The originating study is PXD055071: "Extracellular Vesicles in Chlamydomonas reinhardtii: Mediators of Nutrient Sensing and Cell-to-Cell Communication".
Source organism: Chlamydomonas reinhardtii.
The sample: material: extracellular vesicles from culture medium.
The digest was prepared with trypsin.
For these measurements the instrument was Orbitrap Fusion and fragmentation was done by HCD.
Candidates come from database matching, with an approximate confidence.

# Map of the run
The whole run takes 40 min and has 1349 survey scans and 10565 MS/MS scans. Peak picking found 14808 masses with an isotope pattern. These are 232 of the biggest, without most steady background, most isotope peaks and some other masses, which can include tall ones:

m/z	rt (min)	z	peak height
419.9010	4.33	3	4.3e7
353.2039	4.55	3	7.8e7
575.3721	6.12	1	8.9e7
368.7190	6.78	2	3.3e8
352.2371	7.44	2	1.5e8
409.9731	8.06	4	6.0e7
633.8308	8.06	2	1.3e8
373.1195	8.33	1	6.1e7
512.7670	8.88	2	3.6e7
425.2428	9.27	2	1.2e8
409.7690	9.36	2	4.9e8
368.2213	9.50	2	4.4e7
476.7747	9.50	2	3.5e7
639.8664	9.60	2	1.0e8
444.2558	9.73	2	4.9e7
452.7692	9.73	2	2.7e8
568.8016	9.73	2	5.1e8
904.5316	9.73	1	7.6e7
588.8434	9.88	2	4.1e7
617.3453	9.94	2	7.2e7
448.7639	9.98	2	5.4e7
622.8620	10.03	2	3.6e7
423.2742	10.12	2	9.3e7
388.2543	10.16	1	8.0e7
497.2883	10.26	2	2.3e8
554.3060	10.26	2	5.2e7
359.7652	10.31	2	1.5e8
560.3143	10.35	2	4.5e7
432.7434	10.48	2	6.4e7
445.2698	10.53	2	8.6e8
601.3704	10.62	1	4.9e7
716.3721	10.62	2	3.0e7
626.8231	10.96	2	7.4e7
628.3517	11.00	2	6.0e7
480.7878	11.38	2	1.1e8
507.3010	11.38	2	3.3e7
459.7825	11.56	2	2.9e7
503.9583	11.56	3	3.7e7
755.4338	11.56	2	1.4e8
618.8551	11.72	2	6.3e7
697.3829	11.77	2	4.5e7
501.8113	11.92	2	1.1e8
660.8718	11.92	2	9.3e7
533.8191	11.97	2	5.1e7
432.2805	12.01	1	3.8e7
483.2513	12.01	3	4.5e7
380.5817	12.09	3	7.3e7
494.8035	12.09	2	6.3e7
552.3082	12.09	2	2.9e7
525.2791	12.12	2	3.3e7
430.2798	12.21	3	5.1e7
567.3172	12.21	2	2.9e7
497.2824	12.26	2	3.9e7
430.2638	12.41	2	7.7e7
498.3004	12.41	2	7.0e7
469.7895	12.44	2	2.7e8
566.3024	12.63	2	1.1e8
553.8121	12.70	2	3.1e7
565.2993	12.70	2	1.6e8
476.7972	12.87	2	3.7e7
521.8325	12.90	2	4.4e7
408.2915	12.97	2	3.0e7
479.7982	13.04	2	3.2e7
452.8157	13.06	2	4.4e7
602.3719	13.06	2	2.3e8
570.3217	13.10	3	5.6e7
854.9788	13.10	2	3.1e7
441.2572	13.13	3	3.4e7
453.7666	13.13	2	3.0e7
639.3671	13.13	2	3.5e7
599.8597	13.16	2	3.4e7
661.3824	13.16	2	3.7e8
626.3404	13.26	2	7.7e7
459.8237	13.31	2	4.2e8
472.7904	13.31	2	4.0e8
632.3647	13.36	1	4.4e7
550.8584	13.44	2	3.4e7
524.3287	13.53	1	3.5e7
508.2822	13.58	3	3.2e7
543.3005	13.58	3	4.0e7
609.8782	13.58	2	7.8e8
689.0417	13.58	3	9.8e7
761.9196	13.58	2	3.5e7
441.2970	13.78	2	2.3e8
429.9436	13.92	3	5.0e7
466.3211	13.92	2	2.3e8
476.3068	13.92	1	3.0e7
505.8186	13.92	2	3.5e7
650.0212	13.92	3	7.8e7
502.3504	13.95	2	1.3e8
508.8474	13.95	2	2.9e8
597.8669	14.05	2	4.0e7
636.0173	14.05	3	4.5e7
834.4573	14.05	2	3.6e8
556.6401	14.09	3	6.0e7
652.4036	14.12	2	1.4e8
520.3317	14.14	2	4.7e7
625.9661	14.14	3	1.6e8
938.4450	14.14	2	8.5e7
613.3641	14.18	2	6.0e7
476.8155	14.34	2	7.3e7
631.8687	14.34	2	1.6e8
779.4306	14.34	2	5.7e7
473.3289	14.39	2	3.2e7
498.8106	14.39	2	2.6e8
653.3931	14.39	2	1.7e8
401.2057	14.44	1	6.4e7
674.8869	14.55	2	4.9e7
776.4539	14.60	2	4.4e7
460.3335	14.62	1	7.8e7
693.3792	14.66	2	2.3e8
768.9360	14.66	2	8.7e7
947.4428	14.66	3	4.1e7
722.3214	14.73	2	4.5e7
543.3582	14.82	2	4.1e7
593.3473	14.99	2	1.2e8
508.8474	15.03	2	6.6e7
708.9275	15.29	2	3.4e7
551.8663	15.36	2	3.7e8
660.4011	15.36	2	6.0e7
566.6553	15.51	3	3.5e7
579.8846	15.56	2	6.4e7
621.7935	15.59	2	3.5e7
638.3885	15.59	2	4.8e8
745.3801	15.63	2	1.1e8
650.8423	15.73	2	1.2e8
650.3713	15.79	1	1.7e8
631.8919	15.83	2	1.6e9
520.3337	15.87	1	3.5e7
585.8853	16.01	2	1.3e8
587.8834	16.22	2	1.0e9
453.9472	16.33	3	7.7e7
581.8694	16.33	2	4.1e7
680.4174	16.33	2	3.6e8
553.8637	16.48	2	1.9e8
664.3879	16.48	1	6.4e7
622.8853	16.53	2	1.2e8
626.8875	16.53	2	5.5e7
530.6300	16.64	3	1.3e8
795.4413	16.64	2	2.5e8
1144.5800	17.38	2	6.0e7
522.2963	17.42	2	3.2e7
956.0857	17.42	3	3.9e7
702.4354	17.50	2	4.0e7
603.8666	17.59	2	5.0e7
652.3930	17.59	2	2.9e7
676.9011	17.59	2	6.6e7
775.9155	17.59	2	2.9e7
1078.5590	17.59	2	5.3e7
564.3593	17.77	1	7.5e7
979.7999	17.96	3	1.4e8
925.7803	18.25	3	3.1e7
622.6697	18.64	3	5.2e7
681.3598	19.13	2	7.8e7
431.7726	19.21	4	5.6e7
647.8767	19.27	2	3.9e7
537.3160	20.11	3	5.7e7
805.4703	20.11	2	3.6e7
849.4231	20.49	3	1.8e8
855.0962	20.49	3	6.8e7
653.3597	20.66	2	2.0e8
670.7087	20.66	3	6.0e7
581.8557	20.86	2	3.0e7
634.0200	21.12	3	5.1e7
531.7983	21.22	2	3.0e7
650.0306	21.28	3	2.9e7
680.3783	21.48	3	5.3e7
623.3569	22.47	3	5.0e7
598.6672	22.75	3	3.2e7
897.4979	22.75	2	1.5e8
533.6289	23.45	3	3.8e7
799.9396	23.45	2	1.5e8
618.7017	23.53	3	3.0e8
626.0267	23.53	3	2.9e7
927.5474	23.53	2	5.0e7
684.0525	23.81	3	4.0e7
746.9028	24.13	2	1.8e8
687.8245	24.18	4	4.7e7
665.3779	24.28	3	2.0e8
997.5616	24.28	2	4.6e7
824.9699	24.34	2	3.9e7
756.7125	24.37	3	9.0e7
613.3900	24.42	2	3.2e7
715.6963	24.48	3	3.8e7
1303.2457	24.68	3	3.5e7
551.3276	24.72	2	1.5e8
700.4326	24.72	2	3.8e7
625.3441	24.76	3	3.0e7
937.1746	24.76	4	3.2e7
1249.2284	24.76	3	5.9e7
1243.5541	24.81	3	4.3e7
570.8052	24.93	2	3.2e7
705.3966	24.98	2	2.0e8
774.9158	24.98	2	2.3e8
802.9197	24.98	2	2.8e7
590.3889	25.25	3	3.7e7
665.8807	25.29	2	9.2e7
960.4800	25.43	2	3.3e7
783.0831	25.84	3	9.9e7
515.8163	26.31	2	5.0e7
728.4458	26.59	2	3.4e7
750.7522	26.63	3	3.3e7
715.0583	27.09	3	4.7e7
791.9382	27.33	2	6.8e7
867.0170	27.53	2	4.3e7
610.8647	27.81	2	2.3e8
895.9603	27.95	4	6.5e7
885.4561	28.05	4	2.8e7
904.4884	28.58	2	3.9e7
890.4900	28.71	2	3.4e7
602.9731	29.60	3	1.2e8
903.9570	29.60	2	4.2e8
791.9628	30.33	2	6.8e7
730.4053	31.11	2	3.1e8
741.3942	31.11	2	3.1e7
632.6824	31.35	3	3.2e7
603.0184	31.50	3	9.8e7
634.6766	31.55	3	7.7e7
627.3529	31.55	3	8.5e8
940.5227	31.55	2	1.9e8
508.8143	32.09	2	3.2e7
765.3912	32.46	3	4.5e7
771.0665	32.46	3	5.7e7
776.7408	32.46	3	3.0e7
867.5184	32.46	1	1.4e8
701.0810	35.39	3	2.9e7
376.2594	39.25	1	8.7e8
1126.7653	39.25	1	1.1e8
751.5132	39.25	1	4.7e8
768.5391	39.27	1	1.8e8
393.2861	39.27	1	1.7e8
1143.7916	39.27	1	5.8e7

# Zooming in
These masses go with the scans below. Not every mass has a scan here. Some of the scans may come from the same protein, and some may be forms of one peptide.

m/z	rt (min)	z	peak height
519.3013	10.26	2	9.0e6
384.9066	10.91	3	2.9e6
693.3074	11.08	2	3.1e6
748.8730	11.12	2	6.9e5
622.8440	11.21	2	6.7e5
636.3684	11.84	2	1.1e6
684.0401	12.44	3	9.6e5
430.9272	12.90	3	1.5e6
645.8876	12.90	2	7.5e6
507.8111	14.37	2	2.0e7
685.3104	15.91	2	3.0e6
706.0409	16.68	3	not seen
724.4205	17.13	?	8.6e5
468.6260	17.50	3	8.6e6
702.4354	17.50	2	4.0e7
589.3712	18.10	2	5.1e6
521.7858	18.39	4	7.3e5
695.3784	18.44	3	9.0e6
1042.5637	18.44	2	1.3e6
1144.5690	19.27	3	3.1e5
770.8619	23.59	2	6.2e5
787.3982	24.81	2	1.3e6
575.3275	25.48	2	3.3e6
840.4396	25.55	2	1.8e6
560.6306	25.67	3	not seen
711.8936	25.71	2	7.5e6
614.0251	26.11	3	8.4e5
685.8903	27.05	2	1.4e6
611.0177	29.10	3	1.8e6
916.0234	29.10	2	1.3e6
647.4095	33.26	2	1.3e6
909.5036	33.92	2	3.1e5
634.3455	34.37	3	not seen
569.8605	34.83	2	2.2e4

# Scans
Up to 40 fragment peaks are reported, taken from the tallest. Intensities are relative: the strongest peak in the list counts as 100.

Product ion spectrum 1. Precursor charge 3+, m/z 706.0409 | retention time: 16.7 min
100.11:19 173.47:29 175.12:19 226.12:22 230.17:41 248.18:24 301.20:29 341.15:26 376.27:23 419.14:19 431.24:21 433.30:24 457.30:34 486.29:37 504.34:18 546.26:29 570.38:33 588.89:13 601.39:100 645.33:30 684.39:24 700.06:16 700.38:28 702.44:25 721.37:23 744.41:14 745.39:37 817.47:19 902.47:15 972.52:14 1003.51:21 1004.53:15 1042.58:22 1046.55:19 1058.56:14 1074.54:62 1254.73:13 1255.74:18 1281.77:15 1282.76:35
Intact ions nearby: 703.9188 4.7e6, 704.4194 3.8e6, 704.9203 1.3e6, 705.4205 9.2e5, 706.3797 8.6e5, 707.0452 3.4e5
Possible sequences:
* (+229.16)-QQPTW(+31.99)TAPQDTPAGK(+229.16) (90%)
Fragment ions: [(226.12, "int(QP)"), (230.17, "tag ion"), (301.20, "y4 2+"), (341.15, "int(PQD)"), (376.27, "y1"), (433.30, "y2"), (486.29, "b2"), (504.34, "y3"), (601.39, "y4"), (684.39, "b4"), (700.38, "prec-NH3 3+"), (702.44, "y5"), (817.47, "y6"), (902.47, "b5"), (1003.51, "b6"), (1042.58, "y8"), (1046.55, "a7"), (1074.54, "b7")]

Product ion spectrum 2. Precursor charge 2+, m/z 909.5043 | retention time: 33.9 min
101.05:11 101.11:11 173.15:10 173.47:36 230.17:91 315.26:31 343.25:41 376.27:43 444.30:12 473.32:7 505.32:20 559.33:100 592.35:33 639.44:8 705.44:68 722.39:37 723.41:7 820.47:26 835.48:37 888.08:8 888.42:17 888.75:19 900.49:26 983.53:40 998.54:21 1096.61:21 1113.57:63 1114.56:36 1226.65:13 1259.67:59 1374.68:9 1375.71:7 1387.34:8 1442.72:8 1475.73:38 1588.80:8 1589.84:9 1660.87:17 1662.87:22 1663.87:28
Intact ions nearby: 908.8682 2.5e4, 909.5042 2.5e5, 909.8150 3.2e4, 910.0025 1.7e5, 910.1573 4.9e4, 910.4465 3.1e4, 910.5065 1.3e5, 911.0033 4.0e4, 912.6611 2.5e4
Possible sequences:
* (+229.16)-ITDYLYDLSEK(+229.16) (99%)
Fragment ions: [(230.17, "tag ion"), (315.26, "a1"), (343.25, "b1"), (376.27, "y1"), (444.30, "b2"), (505.32, "y2"), (559.33, "b3"), (592.35, "y3"), (705.44, "y4"), (722.39, "b4"), (820.47, "y5"), (835.48, "b5"), (900.49, "prec-H2O 2+"), (983.53, "y6"), (998.54, "b6"), (1096.61, "y7"), (1113.57, "b7"), (1226.65, "b8"), (1259.67, "y8"), (1442.72, "b10"), (1475.73, "y10")]

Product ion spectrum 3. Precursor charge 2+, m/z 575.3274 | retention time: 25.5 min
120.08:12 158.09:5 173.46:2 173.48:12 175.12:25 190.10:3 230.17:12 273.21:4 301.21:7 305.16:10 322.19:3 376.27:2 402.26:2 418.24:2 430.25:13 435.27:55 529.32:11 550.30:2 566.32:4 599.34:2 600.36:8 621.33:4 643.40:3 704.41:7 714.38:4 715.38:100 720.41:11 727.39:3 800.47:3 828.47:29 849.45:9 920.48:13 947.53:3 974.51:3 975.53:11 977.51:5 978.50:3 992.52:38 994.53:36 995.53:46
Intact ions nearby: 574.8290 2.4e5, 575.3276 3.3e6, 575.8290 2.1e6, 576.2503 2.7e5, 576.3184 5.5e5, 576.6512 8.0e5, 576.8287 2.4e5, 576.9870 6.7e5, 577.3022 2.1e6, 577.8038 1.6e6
Possible sequences:
* (+229.16)-AEVADLFR (99%)
Fragment ions: [(120.08, "imm F"), (158.09, "y1-NH3"), (175.12, "y1"), (230.17, "tag ion"), (273.21, "a1"), (301.21, "b1"), (305.16, "y2-NH3"), (322.19, "y2"), (402.26, "a2"), (418.24, "y3-NH3"), (430.25, "b2"), (435.27, "y3"), (529.32, "b3"), (550.30, "y4"), (566.32, "prec-H2O 2+"), (600.36, "b4"), (621.33, "y5"), (715.38, "b5"), (720.41, "y6"), (800.47, "a6"), (828.47, "b6"), (849.45, "y7"), (975.53, "b7")]

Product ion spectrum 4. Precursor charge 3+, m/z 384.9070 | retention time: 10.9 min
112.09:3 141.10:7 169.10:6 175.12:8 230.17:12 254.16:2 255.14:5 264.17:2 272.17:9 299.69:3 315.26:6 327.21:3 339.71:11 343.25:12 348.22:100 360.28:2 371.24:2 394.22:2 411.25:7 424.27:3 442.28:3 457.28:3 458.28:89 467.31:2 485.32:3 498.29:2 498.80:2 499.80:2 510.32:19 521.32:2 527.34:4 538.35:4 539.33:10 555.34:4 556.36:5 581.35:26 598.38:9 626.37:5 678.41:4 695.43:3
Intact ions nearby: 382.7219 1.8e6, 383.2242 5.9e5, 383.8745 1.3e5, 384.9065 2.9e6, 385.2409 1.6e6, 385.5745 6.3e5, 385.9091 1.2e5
Possible sequences:
* (+229.16)-LDPAVRPR (99%)
Fragment ions: [(112.09, "imm R-NH3"), (141.10, "int(PA-CO)"), (169.10, "int(PA)"), (175.12, "y1"), (230.17, "tag ion"), (254.16, "y2-H2O"), (255.14, "y2-NH3"), (264.17, "y4 2+"), (272.17, "y2"), (299.69, "y5 2+"), (315.26, "a1"), (339.71, "y6-NH3 2+"), (343.25, "b1"), (348.22, "y6 2+"), (411.25, "y3-NH3"), (424.27, "int(PAVR)"), (458.28, "b2"), (510.32, "y4-NH3"), (521.32, "int(PAVRP)"), (527.34, "y4"), (555.34, "b3"), (581.35, "y5-NH3"), (598.38, "y5"), (626.37, "b4"), (678.41, "y6-NH3"), (695.43, "y6")]

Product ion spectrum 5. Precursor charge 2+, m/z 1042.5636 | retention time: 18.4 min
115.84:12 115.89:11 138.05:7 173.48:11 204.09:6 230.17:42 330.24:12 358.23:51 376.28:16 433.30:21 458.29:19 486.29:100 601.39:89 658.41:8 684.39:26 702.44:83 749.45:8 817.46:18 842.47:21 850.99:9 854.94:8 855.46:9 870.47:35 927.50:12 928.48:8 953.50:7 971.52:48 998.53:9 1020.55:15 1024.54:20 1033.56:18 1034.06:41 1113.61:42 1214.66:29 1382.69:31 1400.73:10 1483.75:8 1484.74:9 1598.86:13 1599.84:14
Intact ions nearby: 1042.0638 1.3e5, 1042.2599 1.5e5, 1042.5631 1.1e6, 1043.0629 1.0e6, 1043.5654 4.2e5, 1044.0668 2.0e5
Compared with scan 1, this peptide measures about 31.99 Da lighter. The peaks in common include scan 1's b2, b4, y1, y2, y4, y5 and y6. Moved by the same mass: scan 1's b5 to 870.47, b6 to 971.52.
Possible sequences:
* (+229.16)-QQPTWTAPQDTPAGK(+229.16) (99%)
Fragment ions: [(230.17, "tag ion"), (330.24, "a1"), (358.23, "b1"), (376.28, "y1"), (433.30, "y2"), (458.29, "a2"), (486.29, "b2"), (601.39, "y4"), (684.39, "b4"), (702.44, "y5"), (817.46, "y6"), (842.47, "a5"), (854.94, "y14-H2O 2+"), (870.47, "b5"), (953.50, "b6-H2O"), (971.52, "b6"), (1024.54, "b7-H2O"), (1033.56, "prec-H2O 2+"), (1034.06, "prec-NH3 2+"), (1113.61, "y9"), (1214.66, "y10"), (1382.69, "b10"), (1400.73, "y11"), (1483.75, "b11"), (1484.74, "b11 isotope")]

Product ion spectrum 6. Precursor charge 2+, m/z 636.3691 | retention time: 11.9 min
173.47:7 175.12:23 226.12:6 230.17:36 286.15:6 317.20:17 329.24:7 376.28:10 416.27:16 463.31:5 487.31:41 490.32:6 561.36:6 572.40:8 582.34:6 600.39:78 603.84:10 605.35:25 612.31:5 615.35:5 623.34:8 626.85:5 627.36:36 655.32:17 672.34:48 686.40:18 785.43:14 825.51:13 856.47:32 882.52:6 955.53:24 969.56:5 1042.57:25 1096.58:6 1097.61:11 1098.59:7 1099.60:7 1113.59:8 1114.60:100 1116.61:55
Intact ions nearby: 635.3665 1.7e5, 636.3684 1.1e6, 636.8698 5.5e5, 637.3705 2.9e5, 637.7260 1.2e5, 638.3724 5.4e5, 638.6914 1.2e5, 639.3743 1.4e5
Possible sequences:
* (+229.16)-SVALPQGSQR (99%)
Fragment ions: [(175.12, "y1"), (226.12, "int(PQ)"), (230.17, "tag ion"), (286.15, "y2-NH3"), (317.20, "b1"), (416.27, "b2"), (487.31, "b3"), (572.40, "a4"), (600.39, "b4"), (627.36, "prec-H2O 2+"), (655.32, "y6-NH3"), (672.34, "y6"), (785.43, "y7"), (825.51, "b6"), (856.47, "y8"), (882.52, "b7"), (955.53, "y9"), (969.56, "b8"), (1097.61, "b9")]

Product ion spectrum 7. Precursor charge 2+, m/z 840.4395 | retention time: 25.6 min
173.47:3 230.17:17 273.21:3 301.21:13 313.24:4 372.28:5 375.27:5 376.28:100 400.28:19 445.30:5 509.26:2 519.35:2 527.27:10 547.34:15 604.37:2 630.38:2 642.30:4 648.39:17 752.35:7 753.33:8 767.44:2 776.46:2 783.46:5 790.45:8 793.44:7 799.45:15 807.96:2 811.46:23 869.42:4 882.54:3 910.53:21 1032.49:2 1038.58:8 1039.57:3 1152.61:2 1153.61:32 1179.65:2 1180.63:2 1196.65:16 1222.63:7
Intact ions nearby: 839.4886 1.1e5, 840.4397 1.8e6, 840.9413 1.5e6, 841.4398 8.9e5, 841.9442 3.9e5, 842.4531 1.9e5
Possible sequences:
* (+229.16)-AVFTYVQDC(+47.98)K(+229.16) (90%)
Fragment ions: [(230.17, "tag ion"), (273.21, "a1"), (301.21, "b1"), (372.28, "a2"), (376.28, "y1"), (400.28, "b2"), (509.26, "y2-H2O"), (519.35, "a3"), (527.27, "y2"), (547.34, "b3"), (630.38, "b4-H2O"), (642.30, "y3"), (648.39, "b4"), (752.35, "y4-H2O"), (753.33, "y4-NH3"), (783.46, "a5"), (793.44, "b5-H2O"), (811.46, "b5"), (869.42, "y5"), (910.53, "b6"), (1032.49, "y6"), (1038.58, "b7"), (1153.61, "b8")]

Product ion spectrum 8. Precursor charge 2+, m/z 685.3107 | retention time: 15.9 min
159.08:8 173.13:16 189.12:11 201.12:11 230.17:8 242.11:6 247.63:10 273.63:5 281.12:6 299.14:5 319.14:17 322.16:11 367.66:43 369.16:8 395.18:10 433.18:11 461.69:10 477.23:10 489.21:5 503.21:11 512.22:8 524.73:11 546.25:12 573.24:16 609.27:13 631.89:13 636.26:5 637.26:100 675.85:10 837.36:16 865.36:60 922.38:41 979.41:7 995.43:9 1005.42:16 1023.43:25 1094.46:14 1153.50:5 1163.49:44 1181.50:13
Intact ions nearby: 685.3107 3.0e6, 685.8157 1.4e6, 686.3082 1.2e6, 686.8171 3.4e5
Possible sequences:
* (+229.16)-SC(+57.02)C(+57.02)PMGTASLG (99%)
Fragment ions: [(159.08, "int(GT)"), (173.13, "int(SL-CO)"), (189.12, "y2"), (201.12, "int(SL)"), (230.17, "tag ion"), (477.23, "b2"), (609.27, "a3"), (637.26, "b3"), (837.36, "a5"), (865.36, "b5"), (922.38, "b6"), (995.43, "a7"), (1005.42, "b7-H2O"), (1023.43, "b7"), (1094.46, "b8"), (1153.50, "a9"), (1163.49, "b9-H2O"), (1181.50, "b9")]

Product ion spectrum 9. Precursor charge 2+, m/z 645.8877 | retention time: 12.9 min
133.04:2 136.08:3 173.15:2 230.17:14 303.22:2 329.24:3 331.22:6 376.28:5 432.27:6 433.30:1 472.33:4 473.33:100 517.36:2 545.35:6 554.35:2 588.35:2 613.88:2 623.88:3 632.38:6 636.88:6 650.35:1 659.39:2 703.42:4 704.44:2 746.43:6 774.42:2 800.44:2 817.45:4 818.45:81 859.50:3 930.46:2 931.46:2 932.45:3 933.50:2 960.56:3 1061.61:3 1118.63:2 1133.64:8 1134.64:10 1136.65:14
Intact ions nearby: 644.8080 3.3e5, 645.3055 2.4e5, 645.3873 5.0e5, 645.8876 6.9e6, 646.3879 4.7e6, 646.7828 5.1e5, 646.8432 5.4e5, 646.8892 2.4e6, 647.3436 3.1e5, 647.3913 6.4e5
Possible sequences:
* (+229.16)-TTLSADPK(+229.16) (99%)
Fragment ions: [(230.17, "tag ion"), (303.22, "a1"), (331.22, "b1"), (376.28, "y1"), (432.27, "b2"), (473.33, "y2"), (517.36, "a3"), (545.35, "b3"), (588.35, "y3"), (632.38, "b4"), (636.88, "prec-H2O 2+"), (659.39, "y4"), (703.42, "b5"), (800.44, "b6-H2O"), (818.45, "b6"), (859.50, "y6"), (960.56, "y7")]

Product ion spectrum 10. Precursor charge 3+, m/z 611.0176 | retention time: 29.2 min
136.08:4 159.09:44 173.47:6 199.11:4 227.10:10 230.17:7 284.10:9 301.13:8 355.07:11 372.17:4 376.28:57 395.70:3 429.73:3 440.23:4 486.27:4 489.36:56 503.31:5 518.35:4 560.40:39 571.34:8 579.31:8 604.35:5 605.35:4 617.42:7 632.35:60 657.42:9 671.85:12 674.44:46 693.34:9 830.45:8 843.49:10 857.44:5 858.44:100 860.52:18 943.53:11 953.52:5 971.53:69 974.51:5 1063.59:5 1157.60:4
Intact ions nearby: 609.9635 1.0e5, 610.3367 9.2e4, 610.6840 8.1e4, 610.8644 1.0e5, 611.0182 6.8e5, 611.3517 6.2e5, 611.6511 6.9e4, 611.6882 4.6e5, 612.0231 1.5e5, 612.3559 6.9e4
Possible sequences:
* (+229.16)-ATTEPEIWNAIK(+229.16) (99%)
Fragment ions: [(159.09, "imm W"), (199.11, "int(EP-CO)"), (227.10, "int(EP)"), (230.17, "tag ion"), (301.13, "int(WN)"), (372.17, "int(WNA)"), (376.28, "y1"), (489.36, "y2"), (503.31, "b3"), (560.40, "y3"), (604.35, "a4"), (605.35, "prec-NH3 3+"), (632.35, "b4"), (657.42, "y4-NH3"), (674.44, "y4"), (830.45, "a6"), (843.49, "y5-NH3"), (858.44, "b6"), (860.52, "y5"), (943.53, "a7"), (953.52, "b7-H2O"), (971.53, "b7"), (1157.60, "b8")]

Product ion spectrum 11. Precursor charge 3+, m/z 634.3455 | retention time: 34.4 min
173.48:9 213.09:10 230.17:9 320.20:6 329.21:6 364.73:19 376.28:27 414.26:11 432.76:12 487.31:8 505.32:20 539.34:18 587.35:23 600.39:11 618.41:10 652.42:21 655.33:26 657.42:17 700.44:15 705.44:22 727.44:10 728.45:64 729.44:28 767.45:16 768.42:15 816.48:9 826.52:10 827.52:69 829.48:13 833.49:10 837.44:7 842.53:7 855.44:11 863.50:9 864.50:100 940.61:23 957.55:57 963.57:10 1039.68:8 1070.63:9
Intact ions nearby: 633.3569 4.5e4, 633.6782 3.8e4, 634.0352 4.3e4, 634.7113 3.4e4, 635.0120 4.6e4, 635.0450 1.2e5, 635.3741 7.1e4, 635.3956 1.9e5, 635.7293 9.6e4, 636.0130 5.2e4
Possible sequences:
* (+229.16)-FYDLSSQELGELIR with an M+2 precursor (99%)
Fragment ions: [(230.17, "tag ion"), (587.35, "y5"), (655.33, "b3"), (700.44, "y6"), (768.42, "b4"), (829.48, "y7"), (837.44, "b5-H2O"), (855.44, "b5"), (957.55, "y8")]

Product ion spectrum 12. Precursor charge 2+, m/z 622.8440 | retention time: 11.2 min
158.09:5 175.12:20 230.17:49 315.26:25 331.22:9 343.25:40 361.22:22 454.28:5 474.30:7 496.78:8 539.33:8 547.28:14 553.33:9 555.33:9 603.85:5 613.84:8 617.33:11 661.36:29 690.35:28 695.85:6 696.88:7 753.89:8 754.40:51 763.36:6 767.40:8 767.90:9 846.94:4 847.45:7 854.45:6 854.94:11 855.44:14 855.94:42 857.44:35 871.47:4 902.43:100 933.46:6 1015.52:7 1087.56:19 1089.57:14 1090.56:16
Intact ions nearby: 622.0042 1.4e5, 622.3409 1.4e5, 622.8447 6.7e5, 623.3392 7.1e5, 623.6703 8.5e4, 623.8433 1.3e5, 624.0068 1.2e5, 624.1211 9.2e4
Possible sequences:
* (+229.16)-IPDSSAAAAGR (70%)
Fragment ions: [(158.09, "y1-NH3"), (175.12, "y1"), (230.17, "tag ion"), (315.26, "a1"), (343.25, "b1"), (555.33, "b3"), (613.84, "prec-H2O 2+"), (690.35, "y8"), (871.47, "b7"), (902.43, "y10")]

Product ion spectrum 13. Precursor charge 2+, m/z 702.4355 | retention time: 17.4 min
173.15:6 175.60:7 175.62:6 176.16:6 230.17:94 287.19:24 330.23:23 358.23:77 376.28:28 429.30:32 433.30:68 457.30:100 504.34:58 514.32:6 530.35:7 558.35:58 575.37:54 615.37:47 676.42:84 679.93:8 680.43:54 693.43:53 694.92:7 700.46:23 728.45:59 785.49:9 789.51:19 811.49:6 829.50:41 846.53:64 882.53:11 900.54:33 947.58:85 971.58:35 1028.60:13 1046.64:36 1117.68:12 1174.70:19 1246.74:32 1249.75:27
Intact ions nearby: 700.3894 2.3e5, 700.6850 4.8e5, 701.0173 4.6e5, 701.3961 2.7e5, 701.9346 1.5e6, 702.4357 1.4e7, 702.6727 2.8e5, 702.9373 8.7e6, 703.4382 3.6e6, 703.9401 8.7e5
Possible sequences:
* (+229.16)-GAVTGLTAAGK(+229.16) (99%)
Fragment ions: [(230.17, "tag ion"), (287.19, "b1"), (330.23, "a2"), (358.23, "b2"), (376.28, "y1"), (429.30, "a3"), (433.30, "y2"), (457.30, "b3"), (504.34, "y3"), (530.35, "a4"), (558.35, "b4"), (575.37, "y4"), (615.37, "b5"), (676.42, "y5"), (693.43, "prec-H2O 2+"), (700.46, "a6"), (728.45, "b6"), (811.49, "b7-H2O"), (829.50, "b7"), (846.53, "y7"), (882.53, "b8-H2O"), (900.54, "b8"), (947.58, "y8"), (971.58, "b9"), (1028.60, "b10"), (1046.64, "y9"), (1117.68, "y10")]

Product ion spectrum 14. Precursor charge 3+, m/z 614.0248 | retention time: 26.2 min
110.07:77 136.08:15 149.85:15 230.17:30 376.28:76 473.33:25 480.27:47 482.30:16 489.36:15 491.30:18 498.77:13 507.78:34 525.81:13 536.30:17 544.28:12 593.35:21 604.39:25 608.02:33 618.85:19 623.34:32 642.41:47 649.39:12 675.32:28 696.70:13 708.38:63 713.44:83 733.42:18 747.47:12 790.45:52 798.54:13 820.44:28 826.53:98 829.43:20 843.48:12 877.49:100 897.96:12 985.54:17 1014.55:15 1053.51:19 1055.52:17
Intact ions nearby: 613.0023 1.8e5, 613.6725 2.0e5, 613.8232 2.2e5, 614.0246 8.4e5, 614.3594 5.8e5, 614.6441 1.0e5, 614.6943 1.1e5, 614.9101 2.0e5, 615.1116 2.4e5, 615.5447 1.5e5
Possible sequences:
* (+229.16)-AIIDAIHSGELDK(+229.16) (99%)
Fragment ions: [(110.07, "imm H"), (230.17, "tag ion"), (376.28, "y1"), (482.30, "b7 2+"), (491.30, "y2"), (498.77, "y7-H2O 2+"), (507.78, "y7 2+"), (525.81, "b8 2+"), (604.39, "y3"), (608.02, "prec-H2O 3+"), (618.85, "b10 2+"), (642.41, "b4"), (713.44, "b5"), (790.45, "y5"), (826.53, "b6"), (877.49, "y6"), (1014.55, "y7")]

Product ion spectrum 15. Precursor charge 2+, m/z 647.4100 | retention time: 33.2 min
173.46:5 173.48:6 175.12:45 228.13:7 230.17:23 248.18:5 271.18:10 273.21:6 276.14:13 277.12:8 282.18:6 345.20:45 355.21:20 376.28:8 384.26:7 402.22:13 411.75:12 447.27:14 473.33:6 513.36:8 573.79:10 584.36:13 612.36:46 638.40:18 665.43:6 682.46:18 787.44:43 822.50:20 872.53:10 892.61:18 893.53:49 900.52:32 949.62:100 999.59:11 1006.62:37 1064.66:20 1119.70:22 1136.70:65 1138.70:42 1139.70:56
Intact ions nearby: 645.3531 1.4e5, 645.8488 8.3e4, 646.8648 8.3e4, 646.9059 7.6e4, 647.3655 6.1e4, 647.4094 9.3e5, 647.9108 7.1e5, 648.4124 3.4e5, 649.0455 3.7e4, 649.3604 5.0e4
Possible sequences:
* (+229.16)-DGPLPLALLR (99%)
Fragment ions: [(175.12, "y1"), (230.17, "tag ion"), (271.18, "y2-NH3"), (282.18, "int(PLA)"), (345.20, "b1"), (384.26, "y3-NH3"), (402.22, "b2"), (584.36, "a4"), (612.36, "b4"), (638.40, "prec-H2O 2+"), (665.43, "y6-NH3"), (682.46, "y6"), (822.50, "b6"), (892.61, "y8"), (893.53, "b7"), (949.62, "y9"), (1006.62, "b8"), (1119.70, "b9")]

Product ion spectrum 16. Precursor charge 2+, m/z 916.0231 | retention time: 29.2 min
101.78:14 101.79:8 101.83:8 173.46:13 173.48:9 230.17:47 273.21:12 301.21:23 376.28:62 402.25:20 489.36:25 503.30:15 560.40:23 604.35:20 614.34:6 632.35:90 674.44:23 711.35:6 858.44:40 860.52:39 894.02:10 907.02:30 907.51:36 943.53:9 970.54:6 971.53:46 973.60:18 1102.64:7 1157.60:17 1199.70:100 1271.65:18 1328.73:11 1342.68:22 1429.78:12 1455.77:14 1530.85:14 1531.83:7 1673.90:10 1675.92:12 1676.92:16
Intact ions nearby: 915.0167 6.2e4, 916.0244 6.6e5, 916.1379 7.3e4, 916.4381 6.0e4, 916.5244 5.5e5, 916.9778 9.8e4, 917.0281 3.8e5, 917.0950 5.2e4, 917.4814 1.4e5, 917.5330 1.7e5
The same neutral mass as scan 10, at another charge and at about the same time. Recurring here: that scan's b6, b7, b8, y1, y2, y3, y4 and y5.
Possible sequences:
* (+229.16)-ATTEPEIWNAIK(+229.16) (99%)
Fragment ions: [(230.17, "tag ion"), (273.21, "a1"), (301.21, "b1"), (376.28, "y1"), (402.25, "b2"), (489.36, "y2"), (503.30, "b3"), (560.40, "y3"), (604.35, "a4"), (614.34, "b4-H2O"), (632.35, "b4"), (674.44, "y4"), (711.35, "int(PEIWNA)"), (858.44, "b6"), (860.52, "y5"), (907.02, "prec-H2O 2+"), (907.51, "prec-NH3 2+"), (943.53, "a7"), (971.53, "b7"), (973.60, "y6"), (1102.64, "y7"), (1157.60, "b8"), (1199.70, "y8"), (1271.65, "b9"), (1328.73, "y9"), (1342.68, "b10"), (1429.78, "y10"), (1455.77, "b11"), (1530.85, "y11")]

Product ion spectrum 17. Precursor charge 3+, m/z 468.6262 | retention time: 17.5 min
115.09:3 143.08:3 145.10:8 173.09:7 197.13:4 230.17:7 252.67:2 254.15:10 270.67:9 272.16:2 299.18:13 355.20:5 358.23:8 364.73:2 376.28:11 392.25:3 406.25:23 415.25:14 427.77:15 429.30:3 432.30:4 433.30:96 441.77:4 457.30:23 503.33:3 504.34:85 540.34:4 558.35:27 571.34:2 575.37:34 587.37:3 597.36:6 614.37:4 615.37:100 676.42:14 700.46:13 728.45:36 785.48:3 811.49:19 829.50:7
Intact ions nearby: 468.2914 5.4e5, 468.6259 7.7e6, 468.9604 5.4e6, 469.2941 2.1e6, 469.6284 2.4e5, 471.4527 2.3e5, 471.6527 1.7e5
The same neutral mass as scan 13, at another charge and at about the same time. Shared peaks include scan 13's b5, b6, b7, y1, y2, y3, y4 and y5.
Possible sequences:
* (+229.16)-GAVTGLTAAGK(+229.16) (99%)
Fragment ions: [(115.09, "int(AA-CO)"), (143.08, "int(AA)"), (145.10, "int(TA-CO)"), (173.09, "int(TA)"), (230.17, "tag ion"), (252.67, "y3 2+"), (254.15, "int(AVT-H2O)"), (272.16, "int(AVT)"), (358.23, "b2"), (376.28, "y1"), (415.25, "y7-NH3 2+"), (429.30, "a3"), (433.30, "y2"), (457.30, "b3"), (504.34, "y3"), (540.34, "b4-H2O"), (558.35, "b4"), (575.37, "y4"), (587.37, "a5"), (597.36, "b5-H2O"), (615.37, "b5"), (676.42, "y5"), (700.46, "a6"), (728.45, "b6"), (811.49, "b7-H2O"), (829.50, "b7")]

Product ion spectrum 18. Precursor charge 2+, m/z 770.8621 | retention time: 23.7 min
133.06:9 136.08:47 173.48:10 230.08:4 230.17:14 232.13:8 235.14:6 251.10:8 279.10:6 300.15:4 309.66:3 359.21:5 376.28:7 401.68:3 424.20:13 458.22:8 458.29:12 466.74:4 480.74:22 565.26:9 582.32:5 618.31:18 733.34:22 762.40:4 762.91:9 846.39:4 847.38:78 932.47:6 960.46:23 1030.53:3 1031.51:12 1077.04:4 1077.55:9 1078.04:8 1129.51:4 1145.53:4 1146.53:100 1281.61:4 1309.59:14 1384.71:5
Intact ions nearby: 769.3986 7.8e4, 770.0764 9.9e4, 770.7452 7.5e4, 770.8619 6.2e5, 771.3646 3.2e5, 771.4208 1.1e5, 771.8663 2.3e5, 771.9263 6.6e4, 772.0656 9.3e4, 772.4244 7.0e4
Possible sequences:
* (+229.16)-EVC(+57.02)DNLADYVN (99%)
Fragment ions: [(133.06, "y1"), (136.08, "imm Y"), (230.08, "int(DN)"), (230.17, "tag ion"), (232.13, "y2"), (251.10, "int(DY-CO)"), (279.10, "int(DY)"), (300.15, "int(LAD)"), (359.21, "b1"), (618.31, "b3"), (733.34, "b4"), (847.38, "b5"), (932.47, "a6"), (960.46, "b6"), (1031.51, "b7"), (1129.51, "b8-NH3"), (1146.53, "b8"), (1309.59, "b9")]

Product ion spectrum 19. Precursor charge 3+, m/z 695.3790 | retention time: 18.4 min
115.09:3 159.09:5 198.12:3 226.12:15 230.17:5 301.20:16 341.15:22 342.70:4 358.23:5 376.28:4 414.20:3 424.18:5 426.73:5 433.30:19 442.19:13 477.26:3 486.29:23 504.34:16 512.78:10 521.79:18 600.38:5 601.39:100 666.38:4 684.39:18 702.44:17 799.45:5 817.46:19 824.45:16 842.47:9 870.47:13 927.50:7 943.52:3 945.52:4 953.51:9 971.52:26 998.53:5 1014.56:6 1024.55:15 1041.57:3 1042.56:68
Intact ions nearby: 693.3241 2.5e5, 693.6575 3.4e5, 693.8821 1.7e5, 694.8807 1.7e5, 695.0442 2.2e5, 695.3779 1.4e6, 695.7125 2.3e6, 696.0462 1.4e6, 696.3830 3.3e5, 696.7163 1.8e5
The same neutral mass as scan 5, at another charge and at about the same time. The peaks in common include that scan's b4, b5, b6, y1, y2, y4, y5 and y6.
Possible sequences:
* (+229.16)-QQPTWTAPQDTPAGK(+229.16) (99%)
Fragment ions: [(159.09, "imm W"), (198.12, "int(QP-CO)"), (226.12, "int(QP)"), (230.17, "tag ion"), (301.20, "y4 2+"), (341.15, "int(PQD)"), (358.23, "b1"), (376.28, "y1"), (433.30, "y2"), (442.19, "int(PQDT)"), (486.29, "b2"), (504.34, "y3"), (512.78, "y8-H2O 2+"), (521.79, "y8 2+"), (601.39, "y4"), (666.38, "b4-H2O"), (684.39, "b4"), (702.44, "y5"), (799.45, "y6-H2O"), (817.46, "y6"), (842.47, "a5"), (870.47, "b5"), (943.52, "a6"), (945.52, "y7"), (953.51, "b6-H2O"), (971.52, "b6"), (1014.56, "a7"), (1024.55, "b7-H2O"), (1042.56, "b7")]

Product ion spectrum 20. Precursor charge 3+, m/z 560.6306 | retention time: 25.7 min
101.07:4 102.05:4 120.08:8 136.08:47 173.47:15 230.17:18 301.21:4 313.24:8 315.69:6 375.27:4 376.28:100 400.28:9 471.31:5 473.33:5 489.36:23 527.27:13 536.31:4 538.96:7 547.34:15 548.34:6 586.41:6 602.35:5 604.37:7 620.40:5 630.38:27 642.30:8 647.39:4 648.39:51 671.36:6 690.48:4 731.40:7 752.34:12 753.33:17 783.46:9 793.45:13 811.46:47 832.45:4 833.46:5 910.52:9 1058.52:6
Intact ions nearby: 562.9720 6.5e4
The same neutral mass as scan 7, in a different charge state and at about the same time. The peaks in common include that scan's b2, b3, b4, b5, b6, y1, y2 and y3.
Possible sequences:
* (+229.16)-AVFTYVQDC(+47.98)K(+229.16) (90%)
Fragment ions: [(101.07, "imm Q"), (120.08, "imm F"), (136.08, "imm Y"), (230.17, "tag ion"), (301.21, "b1"), (376.28, "y1"), (400.28, "b2"), (527.27, "y2"), (547.34, "b3"), (620.40, "a4"), (630.38, "b4-H2O"), (642.30, "y3"), (648.39, "b4"), (752.34, "y4-H2O"), (753.33, "y4-NH3"), (783.46, "a5"), (793.45, "b5-H2O"), (811.46, "b5"), (910.52, "b6")]

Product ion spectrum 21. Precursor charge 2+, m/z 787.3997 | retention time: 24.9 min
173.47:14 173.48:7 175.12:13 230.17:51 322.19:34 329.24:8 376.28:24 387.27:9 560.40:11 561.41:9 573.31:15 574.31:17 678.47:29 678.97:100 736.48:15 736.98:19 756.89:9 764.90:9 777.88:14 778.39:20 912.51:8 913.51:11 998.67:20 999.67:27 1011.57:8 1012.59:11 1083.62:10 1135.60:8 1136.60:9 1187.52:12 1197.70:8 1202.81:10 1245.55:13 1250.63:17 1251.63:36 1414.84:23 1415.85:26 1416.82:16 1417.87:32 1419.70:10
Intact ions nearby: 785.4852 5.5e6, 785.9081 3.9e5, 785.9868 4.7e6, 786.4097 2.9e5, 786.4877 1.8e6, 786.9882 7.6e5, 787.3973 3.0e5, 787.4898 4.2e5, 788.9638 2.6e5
Possible sequences:
* (+229.16)-VFEYC(+57.02)GSDVLR (90%)
Fragment ions: [(175.12, "y1"), (230.17, "tag ion"), (329.24, "b1"), (387.27, "y3"), (778.39, "prec-H2O 2+"), (1187.52, "b8"), (1245.55, "y10")]

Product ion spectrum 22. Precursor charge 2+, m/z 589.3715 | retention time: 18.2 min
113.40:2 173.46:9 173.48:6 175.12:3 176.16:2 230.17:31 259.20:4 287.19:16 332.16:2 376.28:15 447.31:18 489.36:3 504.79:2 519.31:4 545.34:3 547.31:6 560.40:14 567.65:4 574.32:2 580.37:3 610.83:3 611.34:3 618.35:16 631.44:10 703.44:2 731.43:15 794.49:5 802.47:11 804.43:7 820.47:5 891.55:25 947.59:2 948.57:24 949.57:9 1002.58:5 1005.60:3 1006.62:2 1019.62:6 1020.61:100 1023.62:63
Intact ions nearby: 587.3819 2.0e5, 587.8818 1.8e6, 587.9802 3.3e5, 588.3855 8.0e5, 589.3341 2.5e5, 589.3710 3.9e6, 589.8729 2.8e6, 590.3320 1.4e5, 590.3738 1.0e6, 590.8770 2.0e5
Possible sequences:
* (+229.16)-GPYALAK(+229.16) (95%)
Fragment ions: [(230.17, "tag ion"), (259.20, "a1"), (287.19, "b1"), (332.16, "int(PYA)"), (376.28, "y1"), (447.31, "y2"), (519.31, "a3"), (547.31, "b3"), (560.40, "y3"), (580.37, "prec-H2O 2+"), (618.35, "b4"), (631.44, "y4"), (703.44, "a5"), (731.43, "b5"), (802.47, "b6"), (891.55, "y6")]

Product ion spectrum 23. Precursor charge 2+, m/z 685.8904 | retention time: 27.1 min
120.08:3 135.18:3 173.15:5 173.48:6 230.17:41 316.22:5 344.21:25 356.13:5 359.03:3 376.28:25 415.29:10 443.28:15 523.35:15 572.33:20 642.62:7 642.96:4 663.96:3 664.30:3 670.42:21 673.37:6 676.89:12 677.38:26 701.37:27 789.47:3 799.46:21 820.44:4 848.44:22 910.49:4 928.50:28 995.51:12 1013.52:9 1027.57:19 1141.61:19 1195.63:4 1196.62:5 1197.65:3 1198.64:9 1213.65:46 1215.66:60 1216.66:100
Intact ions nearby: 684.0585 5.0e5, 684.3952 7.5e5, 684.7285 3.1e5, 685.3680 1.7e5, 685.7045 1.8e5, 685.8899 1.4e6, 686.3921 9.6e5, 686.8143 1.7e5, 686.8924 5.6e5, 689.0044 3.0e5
Possible sequences:
* (+229.16)-NVEEFFK(+229.16) (95%)
Fragment ions: [(120.08, "imm F"), (230.17, "tag ion"), (316.22, "a1"), (344.21, "b1"), (376.28, "y1"), (415.29, "a2"), (443.28, "b2"), (523.35, "y2"), (572.33, "b3"), (670.42, "y3"), (673.37, "a4"), (676.89, "prec-H2O 2+"), (677.38, "prec-NH3 2+"), (701.37, "b4"), (799.46, "y4"), (820.44, "a5"), (848.44, "b5"), (910.49, "y5-H2O"), (928.50, "y5"), (995.51, "b6"), (1027.57, "y6")]

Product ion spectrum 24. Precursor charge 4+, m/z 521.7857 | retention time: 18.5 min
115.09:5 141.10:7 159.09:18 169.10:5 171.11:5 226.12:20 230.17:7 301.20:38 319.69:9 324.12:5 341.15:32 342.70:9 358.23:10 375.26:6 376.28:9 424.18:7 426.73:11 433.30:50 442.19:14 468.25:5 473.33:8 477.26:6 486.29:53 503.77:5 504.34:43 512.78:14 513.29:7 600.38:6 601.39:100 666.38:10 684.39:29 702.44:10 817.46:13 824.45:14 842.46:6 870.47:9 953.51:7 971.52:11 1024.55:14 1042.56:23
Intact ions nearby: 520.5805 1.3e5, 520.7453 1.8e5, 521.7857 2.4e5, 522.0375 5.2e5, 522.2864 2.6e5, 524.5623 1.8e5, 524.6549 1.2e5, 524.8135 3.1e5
Same neutral mass as scan 5, in a different charge state and at about the same time. Shared peaks include that scan's b4, b5, b6, y1, y2, y4, y5 and y6.
Possible sequences:
* (+229.16)-QQPTWTAPQDTPAGK(+229.16) (99%)
Fragment ions: [(141.10, "int(AP-CO)"), (159.09, "imm W"), (169.10, "int(AP)"), (226.12, "int(QP)"), (230.17, "tag ion"), (301.20, "y4 2+"), (341.15, "int(PQD)"), (358.23, "b1"), (376.28, "y1"), (433.30, "y2"), (442.19, "int(PQDT)"), (486.29, "b2"), (504.34, "y3"), (512.78, "y8-H2O 2+"), (601.39, "y4"), (666.38, "b4-H2O"), (684.39, "b4"), (702.44, "y5"), (817.46, "y6"), (870.47, "b5"), (953.51, "b6-H2O"), (971.52, "b6"), (1024.55, "b7-H2O"), (1042.56, "b7")]

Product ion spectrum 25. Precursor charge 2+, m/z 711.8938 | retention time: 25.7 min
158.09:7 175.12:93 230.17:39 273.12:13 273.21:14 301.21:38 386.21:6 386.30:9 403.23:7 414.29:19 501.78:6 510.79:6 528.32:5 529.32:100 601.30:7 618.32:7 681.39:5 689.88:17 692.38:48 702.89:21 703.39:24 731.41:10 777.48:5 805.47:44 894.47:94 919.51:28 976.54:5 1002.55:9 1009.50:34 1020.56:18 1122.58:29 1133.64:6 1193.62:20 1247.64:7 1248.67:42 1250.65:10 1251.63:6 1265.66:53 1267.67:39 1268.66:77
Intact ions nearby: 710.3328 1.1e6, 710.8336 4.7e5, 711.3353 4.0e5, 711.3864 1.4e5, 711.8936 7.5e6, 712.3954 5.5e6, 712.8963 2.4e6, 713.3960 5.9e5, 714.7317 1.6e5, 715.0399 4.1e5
Possible sequences:
* (+229.16)-AIDYLNTLDR (99%)
Fragment ions: [(158.09, "y1-NH3"), (175.12, "y1"), (230.17, "tag ion"), (273.12, "y2-NH3"), (273.21, "a1"), (301.21, "b1"), (386.21, "y3-NH3"), (386.30, "a2"), (403.23, "y3"), (414.29, "b2"), (529.32, "b3"), (601.30, "y5-NH3"), (618.32, "y5"), (692.38, "b4"), (702.89, "prec-H2O 2+"), (703.39, "prec-H2O 2+ isotope"), (731.41, "y6"), (777.48, "a5"), (805.47, "b5"), (894.47, "y7"), (919.51, "b6"), (1002.55, "b7-H2O"), (1009.50, "y8"), (1020.56, "b7"), (1122.58, "y9"), (1133.64, "b8"), (1248.67, "b9")]

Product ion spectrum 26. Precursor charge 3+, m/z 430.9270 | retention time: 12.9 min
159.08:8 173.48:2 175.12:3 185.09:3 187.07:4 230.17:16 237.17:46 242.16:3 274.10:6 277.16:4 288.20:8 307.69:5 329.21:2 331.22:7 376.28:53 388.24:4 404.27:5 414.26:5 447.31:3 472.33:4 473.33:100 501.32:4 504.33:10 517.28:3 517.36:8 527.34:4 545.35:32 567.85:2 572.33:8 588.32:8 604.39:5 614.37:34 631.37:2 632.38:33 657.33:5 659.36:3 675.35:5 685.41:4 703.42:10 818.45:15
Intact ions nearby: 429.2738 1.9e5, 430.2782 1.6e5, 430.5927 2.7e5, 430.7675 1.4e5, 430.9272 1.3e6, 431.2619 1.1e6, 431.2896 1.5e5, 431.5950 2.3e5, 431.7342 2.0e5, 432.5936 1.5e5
Same neutral mass as scan 9, at another charge and at about the same time. The peaks in common include that scan's b1, b3, b4, b5, b6, y1 and y2.
Possible sequences:
* (+229.16)-TTLSADPK(+229.16) (99%)
Fragment ions: [(159.08, "int(SA)"), (187.07, "int(AD)"), (230.17, "tag ion"), (237.17, "y2 2+"), (274.10, "int(SAD)"), (331.22, "b1"), (376.28, "y1"), (404.27, "a2"), (414.26, "b2-H2O"), (473.33, "y2"), (517.36, "a3"), (527.34, "b3-H2O"), (545.35, "b3"), (604.39, "a4"), (614.37, "b4-H2O"), (632.38, "b4"), (685.41, "b5-H2O"), (703.42, "b5"), (818.45, "b6")]

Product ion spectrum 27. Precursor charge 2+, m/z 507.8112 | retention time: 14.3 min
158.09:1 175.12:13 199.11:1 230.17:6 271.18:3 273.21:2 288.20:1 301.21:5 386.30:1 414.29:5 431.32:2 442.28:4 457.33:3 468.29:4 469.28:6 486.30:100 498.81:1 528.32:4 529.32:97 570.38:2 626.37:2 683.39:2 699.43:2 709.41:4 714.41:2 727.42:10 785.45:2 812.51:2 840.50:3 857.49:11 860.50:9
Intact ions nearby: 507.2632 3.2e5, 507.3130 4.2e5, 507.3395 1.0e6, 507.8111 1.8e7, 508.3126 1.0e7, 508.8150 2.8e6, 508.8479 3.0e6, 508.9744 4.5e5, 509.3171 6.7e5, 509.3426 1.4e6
Possible sequences:
* (+229.16)-ALDPTIR (99%)
Fragment ions: [(158.09, "y1-NH3"), (175.12, "y1"), (199.11, "int(PT)"), (230.17, "tag ion"), (271.18, "y2-NH3"), (273.21, "a1"), (288.20, "y2"), (301.21, "b1"), (386.30, "a2"), (414.29, "b2"), (468.29, "y4-H2O"), (469.28, "y4-NH3"), (486.30, "y4"), (498.81, "prec-H2O 2+"), (529.32, "b3"), (626.37, "b4"), (699.43, "a5"), (709.41, "b5-H2O"), (714.41, "y6"), (727.42, "b5"), (812.51, "a6"), (840.50, "b6")]

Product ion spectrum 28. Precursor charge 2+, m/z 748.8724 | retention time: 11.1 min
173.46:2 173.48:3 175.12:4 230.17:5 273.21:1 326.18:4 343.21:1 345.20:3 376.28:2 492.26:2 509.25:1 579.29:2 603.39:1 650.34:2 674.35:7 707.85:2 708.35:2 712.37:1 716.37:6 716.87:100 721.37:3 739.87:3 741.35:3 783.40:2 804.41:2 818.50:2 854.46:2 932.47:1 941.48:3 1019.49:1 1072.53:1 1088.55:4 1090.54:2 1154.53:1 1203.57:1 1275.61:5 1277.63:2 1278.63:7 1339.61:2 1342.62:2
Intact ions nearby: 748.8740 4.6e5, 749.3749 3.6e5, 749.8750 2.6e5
Possible sequences:
* (+229.16)-DFSAAM(+15.99)QSAPAR (90%)
Fragment ions: [(175.12, "y1"), (230.17, "tag ion"), (326.18, "y3-NH3"), (343.21, "y3"), (345.20, "b1"), (492.26, "b2"), (579.29, "b3"), (650.34, "b4"), (712.37, "y7-CH4SO"), (716.87, "prec-CH4SO 2+"), (721.37, "b5"), (783.40, "y8-CH4SO"), (932.47, "b7-CH4SO"), (941.48, "y10-CH4SO"), (1019.49, "b8-CH4SO"), (1088.55, "y11-CH4SO"), (1090.54, "b9-CH4SO"), (1154.53, "b9")]

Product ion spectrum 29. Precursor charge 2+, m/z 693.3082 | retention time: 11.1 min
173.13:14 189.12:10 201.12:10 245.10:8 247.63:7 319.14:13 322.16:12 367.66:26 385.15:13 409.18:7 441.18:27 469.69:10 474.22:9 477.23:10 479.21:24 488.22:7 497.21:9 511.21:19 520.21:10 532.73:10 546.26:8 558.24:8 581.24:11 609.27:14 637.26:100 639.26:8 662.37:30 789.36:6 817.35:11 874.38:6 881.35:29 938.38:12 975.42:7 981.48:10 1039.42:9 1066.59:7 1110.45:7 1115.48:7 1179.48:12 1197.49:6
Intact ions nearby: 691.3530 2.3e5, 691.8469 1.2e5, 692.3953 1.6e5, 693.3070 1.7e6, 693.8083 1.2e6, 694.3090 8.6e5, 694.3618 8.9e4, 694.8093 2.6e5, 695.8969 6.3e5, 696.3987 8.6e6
Relative to scan 8, the neutral mass is about 16.00 Da heavier. Shared peaks include that scan's b2, b3 and y2. Moved by the same mass: that scan's b5 to 881.35, b6 to 938.38, b7 to 1039.42, b8 to 1110.45, b9 to 1197.49.
Possible sequences:
* (+229.16)-SC(+57.02)C(+57.02)PM(+15.99)GTASLG (99%)
Fragment ions: [(189.12, "y2"), (477.23, "b2"), (609.27, "a3"), (637.26, "b3"), (817.35, "b5-CH4SO"), (874.38, "b6-CH4SO"), (881.35, "b5"), (938.38, "b6"), (975.42, "b7-CH4SO"), (1039.42, "b7"), (1110.45, "b8"), (1179.48, "b9-H2O"), (1197.49, "b9")]

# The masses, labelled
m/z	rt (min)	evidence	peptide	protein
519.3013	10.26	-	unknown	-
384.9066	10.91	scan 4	(+229.16)-LDPAVRPR	Flagellar associated protein (A0A2K3D764)
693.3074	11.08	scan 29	(+229.16)-SC(+57.02)C(+57.02)PM(+15.99)GTASLG	Pherophorin domain-containing protein (A8IYF5)
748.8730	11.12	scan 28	(+229.16)-DFSAAM(+15.99)QSAPAR	Flagellar associated protein (A0A2K3D764)
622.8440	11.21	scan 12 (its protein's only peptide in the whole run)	(+229.16)-IPDSSAAAAGR (uncertain)	Uncharacterized protein (A0A2K3DJZ0), if the peptide is right (rests on one peptide)
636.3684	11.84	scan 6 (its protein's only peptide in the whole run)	(+229.16)-SVALPQGSQR	Uncharacterized protein (A0A2K3CS00) (rests on one peptide)
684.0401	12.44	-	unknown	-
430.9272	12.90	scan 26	(+229.16)-TTLSADPK(+229.16)	phosphoenolpyruvate carboxykinase (ATP) (A8J0N7)
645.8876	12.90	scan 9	(+229.16)-TTLSADPK(+229.16)	phosphoenolpyruvate carboxykinase (ATP) (A8J0N7)
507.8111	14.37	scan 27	(+229.16)-ALDPTIR	Pherophorin domain-containing protein (A8IYF5)
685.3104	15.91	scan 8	(+229.16)-SC(+57.02)C(+57.02)PMGTASLG	Pherophorin domain-containing protein (A8IYF5)
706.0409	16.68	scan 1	(+229.16)-QQPTW(+31.99)TAPQDTPAGK(+229.16)	Pherophorin domain-containing protein (A8IYF5)
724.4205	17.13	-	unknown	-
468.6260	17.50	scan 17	(+229.16)-GAVTGLTAAGK(+229.16)	Pherophorin domain-containing protein (A8IYF5)
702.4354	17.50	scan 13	(+229.16)-GAVTGLTAAGK(+229.16)	Pherophorin domain-containing protein (A8IYF5)
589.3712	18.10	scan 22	(+229.16)-GPYALAK(+229.16)	Pherophorin domain-containing protein (A8IYF5)
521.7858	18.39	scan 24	(+229.16)-QQPTWTAPQDTPAGK(+229.16)	Pherophorin domain-containing protein (A8IYF5)
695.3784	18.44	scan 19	(+229.16)-QQPTWTAPQDTPAGK(+229.16)	Pherophorin domain-containing protein (A8IYF5)
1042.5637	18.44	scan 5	(+229.16)-QQPTWTAPQDTPAGK(+229.16)	Pherophorin domain-containing protein (A8IYF5)
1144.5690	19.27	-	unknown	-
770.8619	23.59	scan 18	(+229.16)-EVC(+57.02)DNLADYVN	Pherophorin domain-containing protein (A8IYF5)
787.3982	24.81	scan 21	(+229.16)-VFEYC(+57.02)GSDVLR	arginine--tRNA ligase (A0A2K3DV46)
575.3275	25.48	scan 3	(+229.16)-AEVADLFR	arginine--tRNA ligase (A0A2K3DV46)
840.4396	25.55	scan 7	(+229.16)-AVFTYVQDC(+47.98)K(+229.16)	Pherophorin domain-containing protein (A8IYF5)
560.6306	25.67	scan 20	(+229.16)-AVFTYVQDC(+47.98)K(+229.16)	Pherophorin domain-containing protein (A8IYF5)
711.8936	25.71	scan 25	(+229.16)-AIDYLNTLDR	phosphoenolpyruvate carboxykinase (ATP) (A8J0N7)
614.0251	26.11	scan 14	(+229.16)-AIIDAIHSGELDK(+229.16)	phosphoenolpyruvate carboxykinase (ATP) (A8J0N7)
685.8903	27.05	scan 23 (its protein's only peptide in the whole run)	(+229.16)-NVEEFFK(+229.16)	Serine aminopeptidase S33 domain-containing protein (A0A2K3DE38) (rests on one peptide)
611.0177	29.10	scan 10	(+229.16)-ATTEPEIWNAIK(+229.16)	phosphoenolpyruvate carboxykinase (ATP) (A8J0N7)
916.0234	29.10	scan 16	(+229.16)-ATTEPEIWNAIK(+229.16)	phosphoenolpyruvate carboxykinase (ATP) (A8J0N7)
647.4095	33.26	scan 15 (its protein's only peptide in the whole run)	(+229.16)-DGPLPLALLR	EF-hand domain-containing protein (A0A2K3DRD3) (rests on one peptide)
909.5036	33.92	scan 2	(+229.16)-ITDYLYDLSEK(+229.16)	arginine--tRNA ligase (A0A2K3DV46)
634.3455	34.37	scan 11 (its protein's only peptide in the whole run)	(+229.16)-FYDLSSQELGELIR with an M+2 precursor	Uncharacterized protein (A0A2K3CS00) (rests on one peptide)
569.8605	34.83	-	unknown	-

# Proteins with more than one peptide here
- Scans 1, 5, 7, 8, 13, 17, 18, 19, 20, 22, 24, 27 and 29: 7 peptides of Pherophorin domain-containing protein (CHLRE_12g549000v5, A8IYF5). These scans cover residues 41-47, 103-117, 237-247, 329-338, 360-366, 413-423 and 483-493 of its 493 residues.
- Scans 2, 3 and 21: 3 peptides of arginine--tRNA ligase (CHLRE_03g143887v5, A0A2K3DV46). These scans cover residues 12-19, 160-170 and 540-550 of its 595 residues.
- Scans 4 and 28: 2 peptides of Flagellar associated protein (CHLRE_11g467531v5, A0A2K3D764). These scans cover residues 216-227 and 238-245 of its 421 residues.
- Scans 6 and 11: 2 peptides of Uncharacterized protein (CHLRE_17g744147v5, A0A2K3CS00). These scans cover residues 442-451 and 1169-1182 of its 2168 residues.
- Scans 9, 10, 14, 16, 25 and 26: 4 peptides of phosphoenolpyruvate carboxykinase (ATP) (CHLRE_02g141400v5, A8J0N7). These scans cover residues 151-160, 298-305, 337-348 and 504-516 of its 610 residues.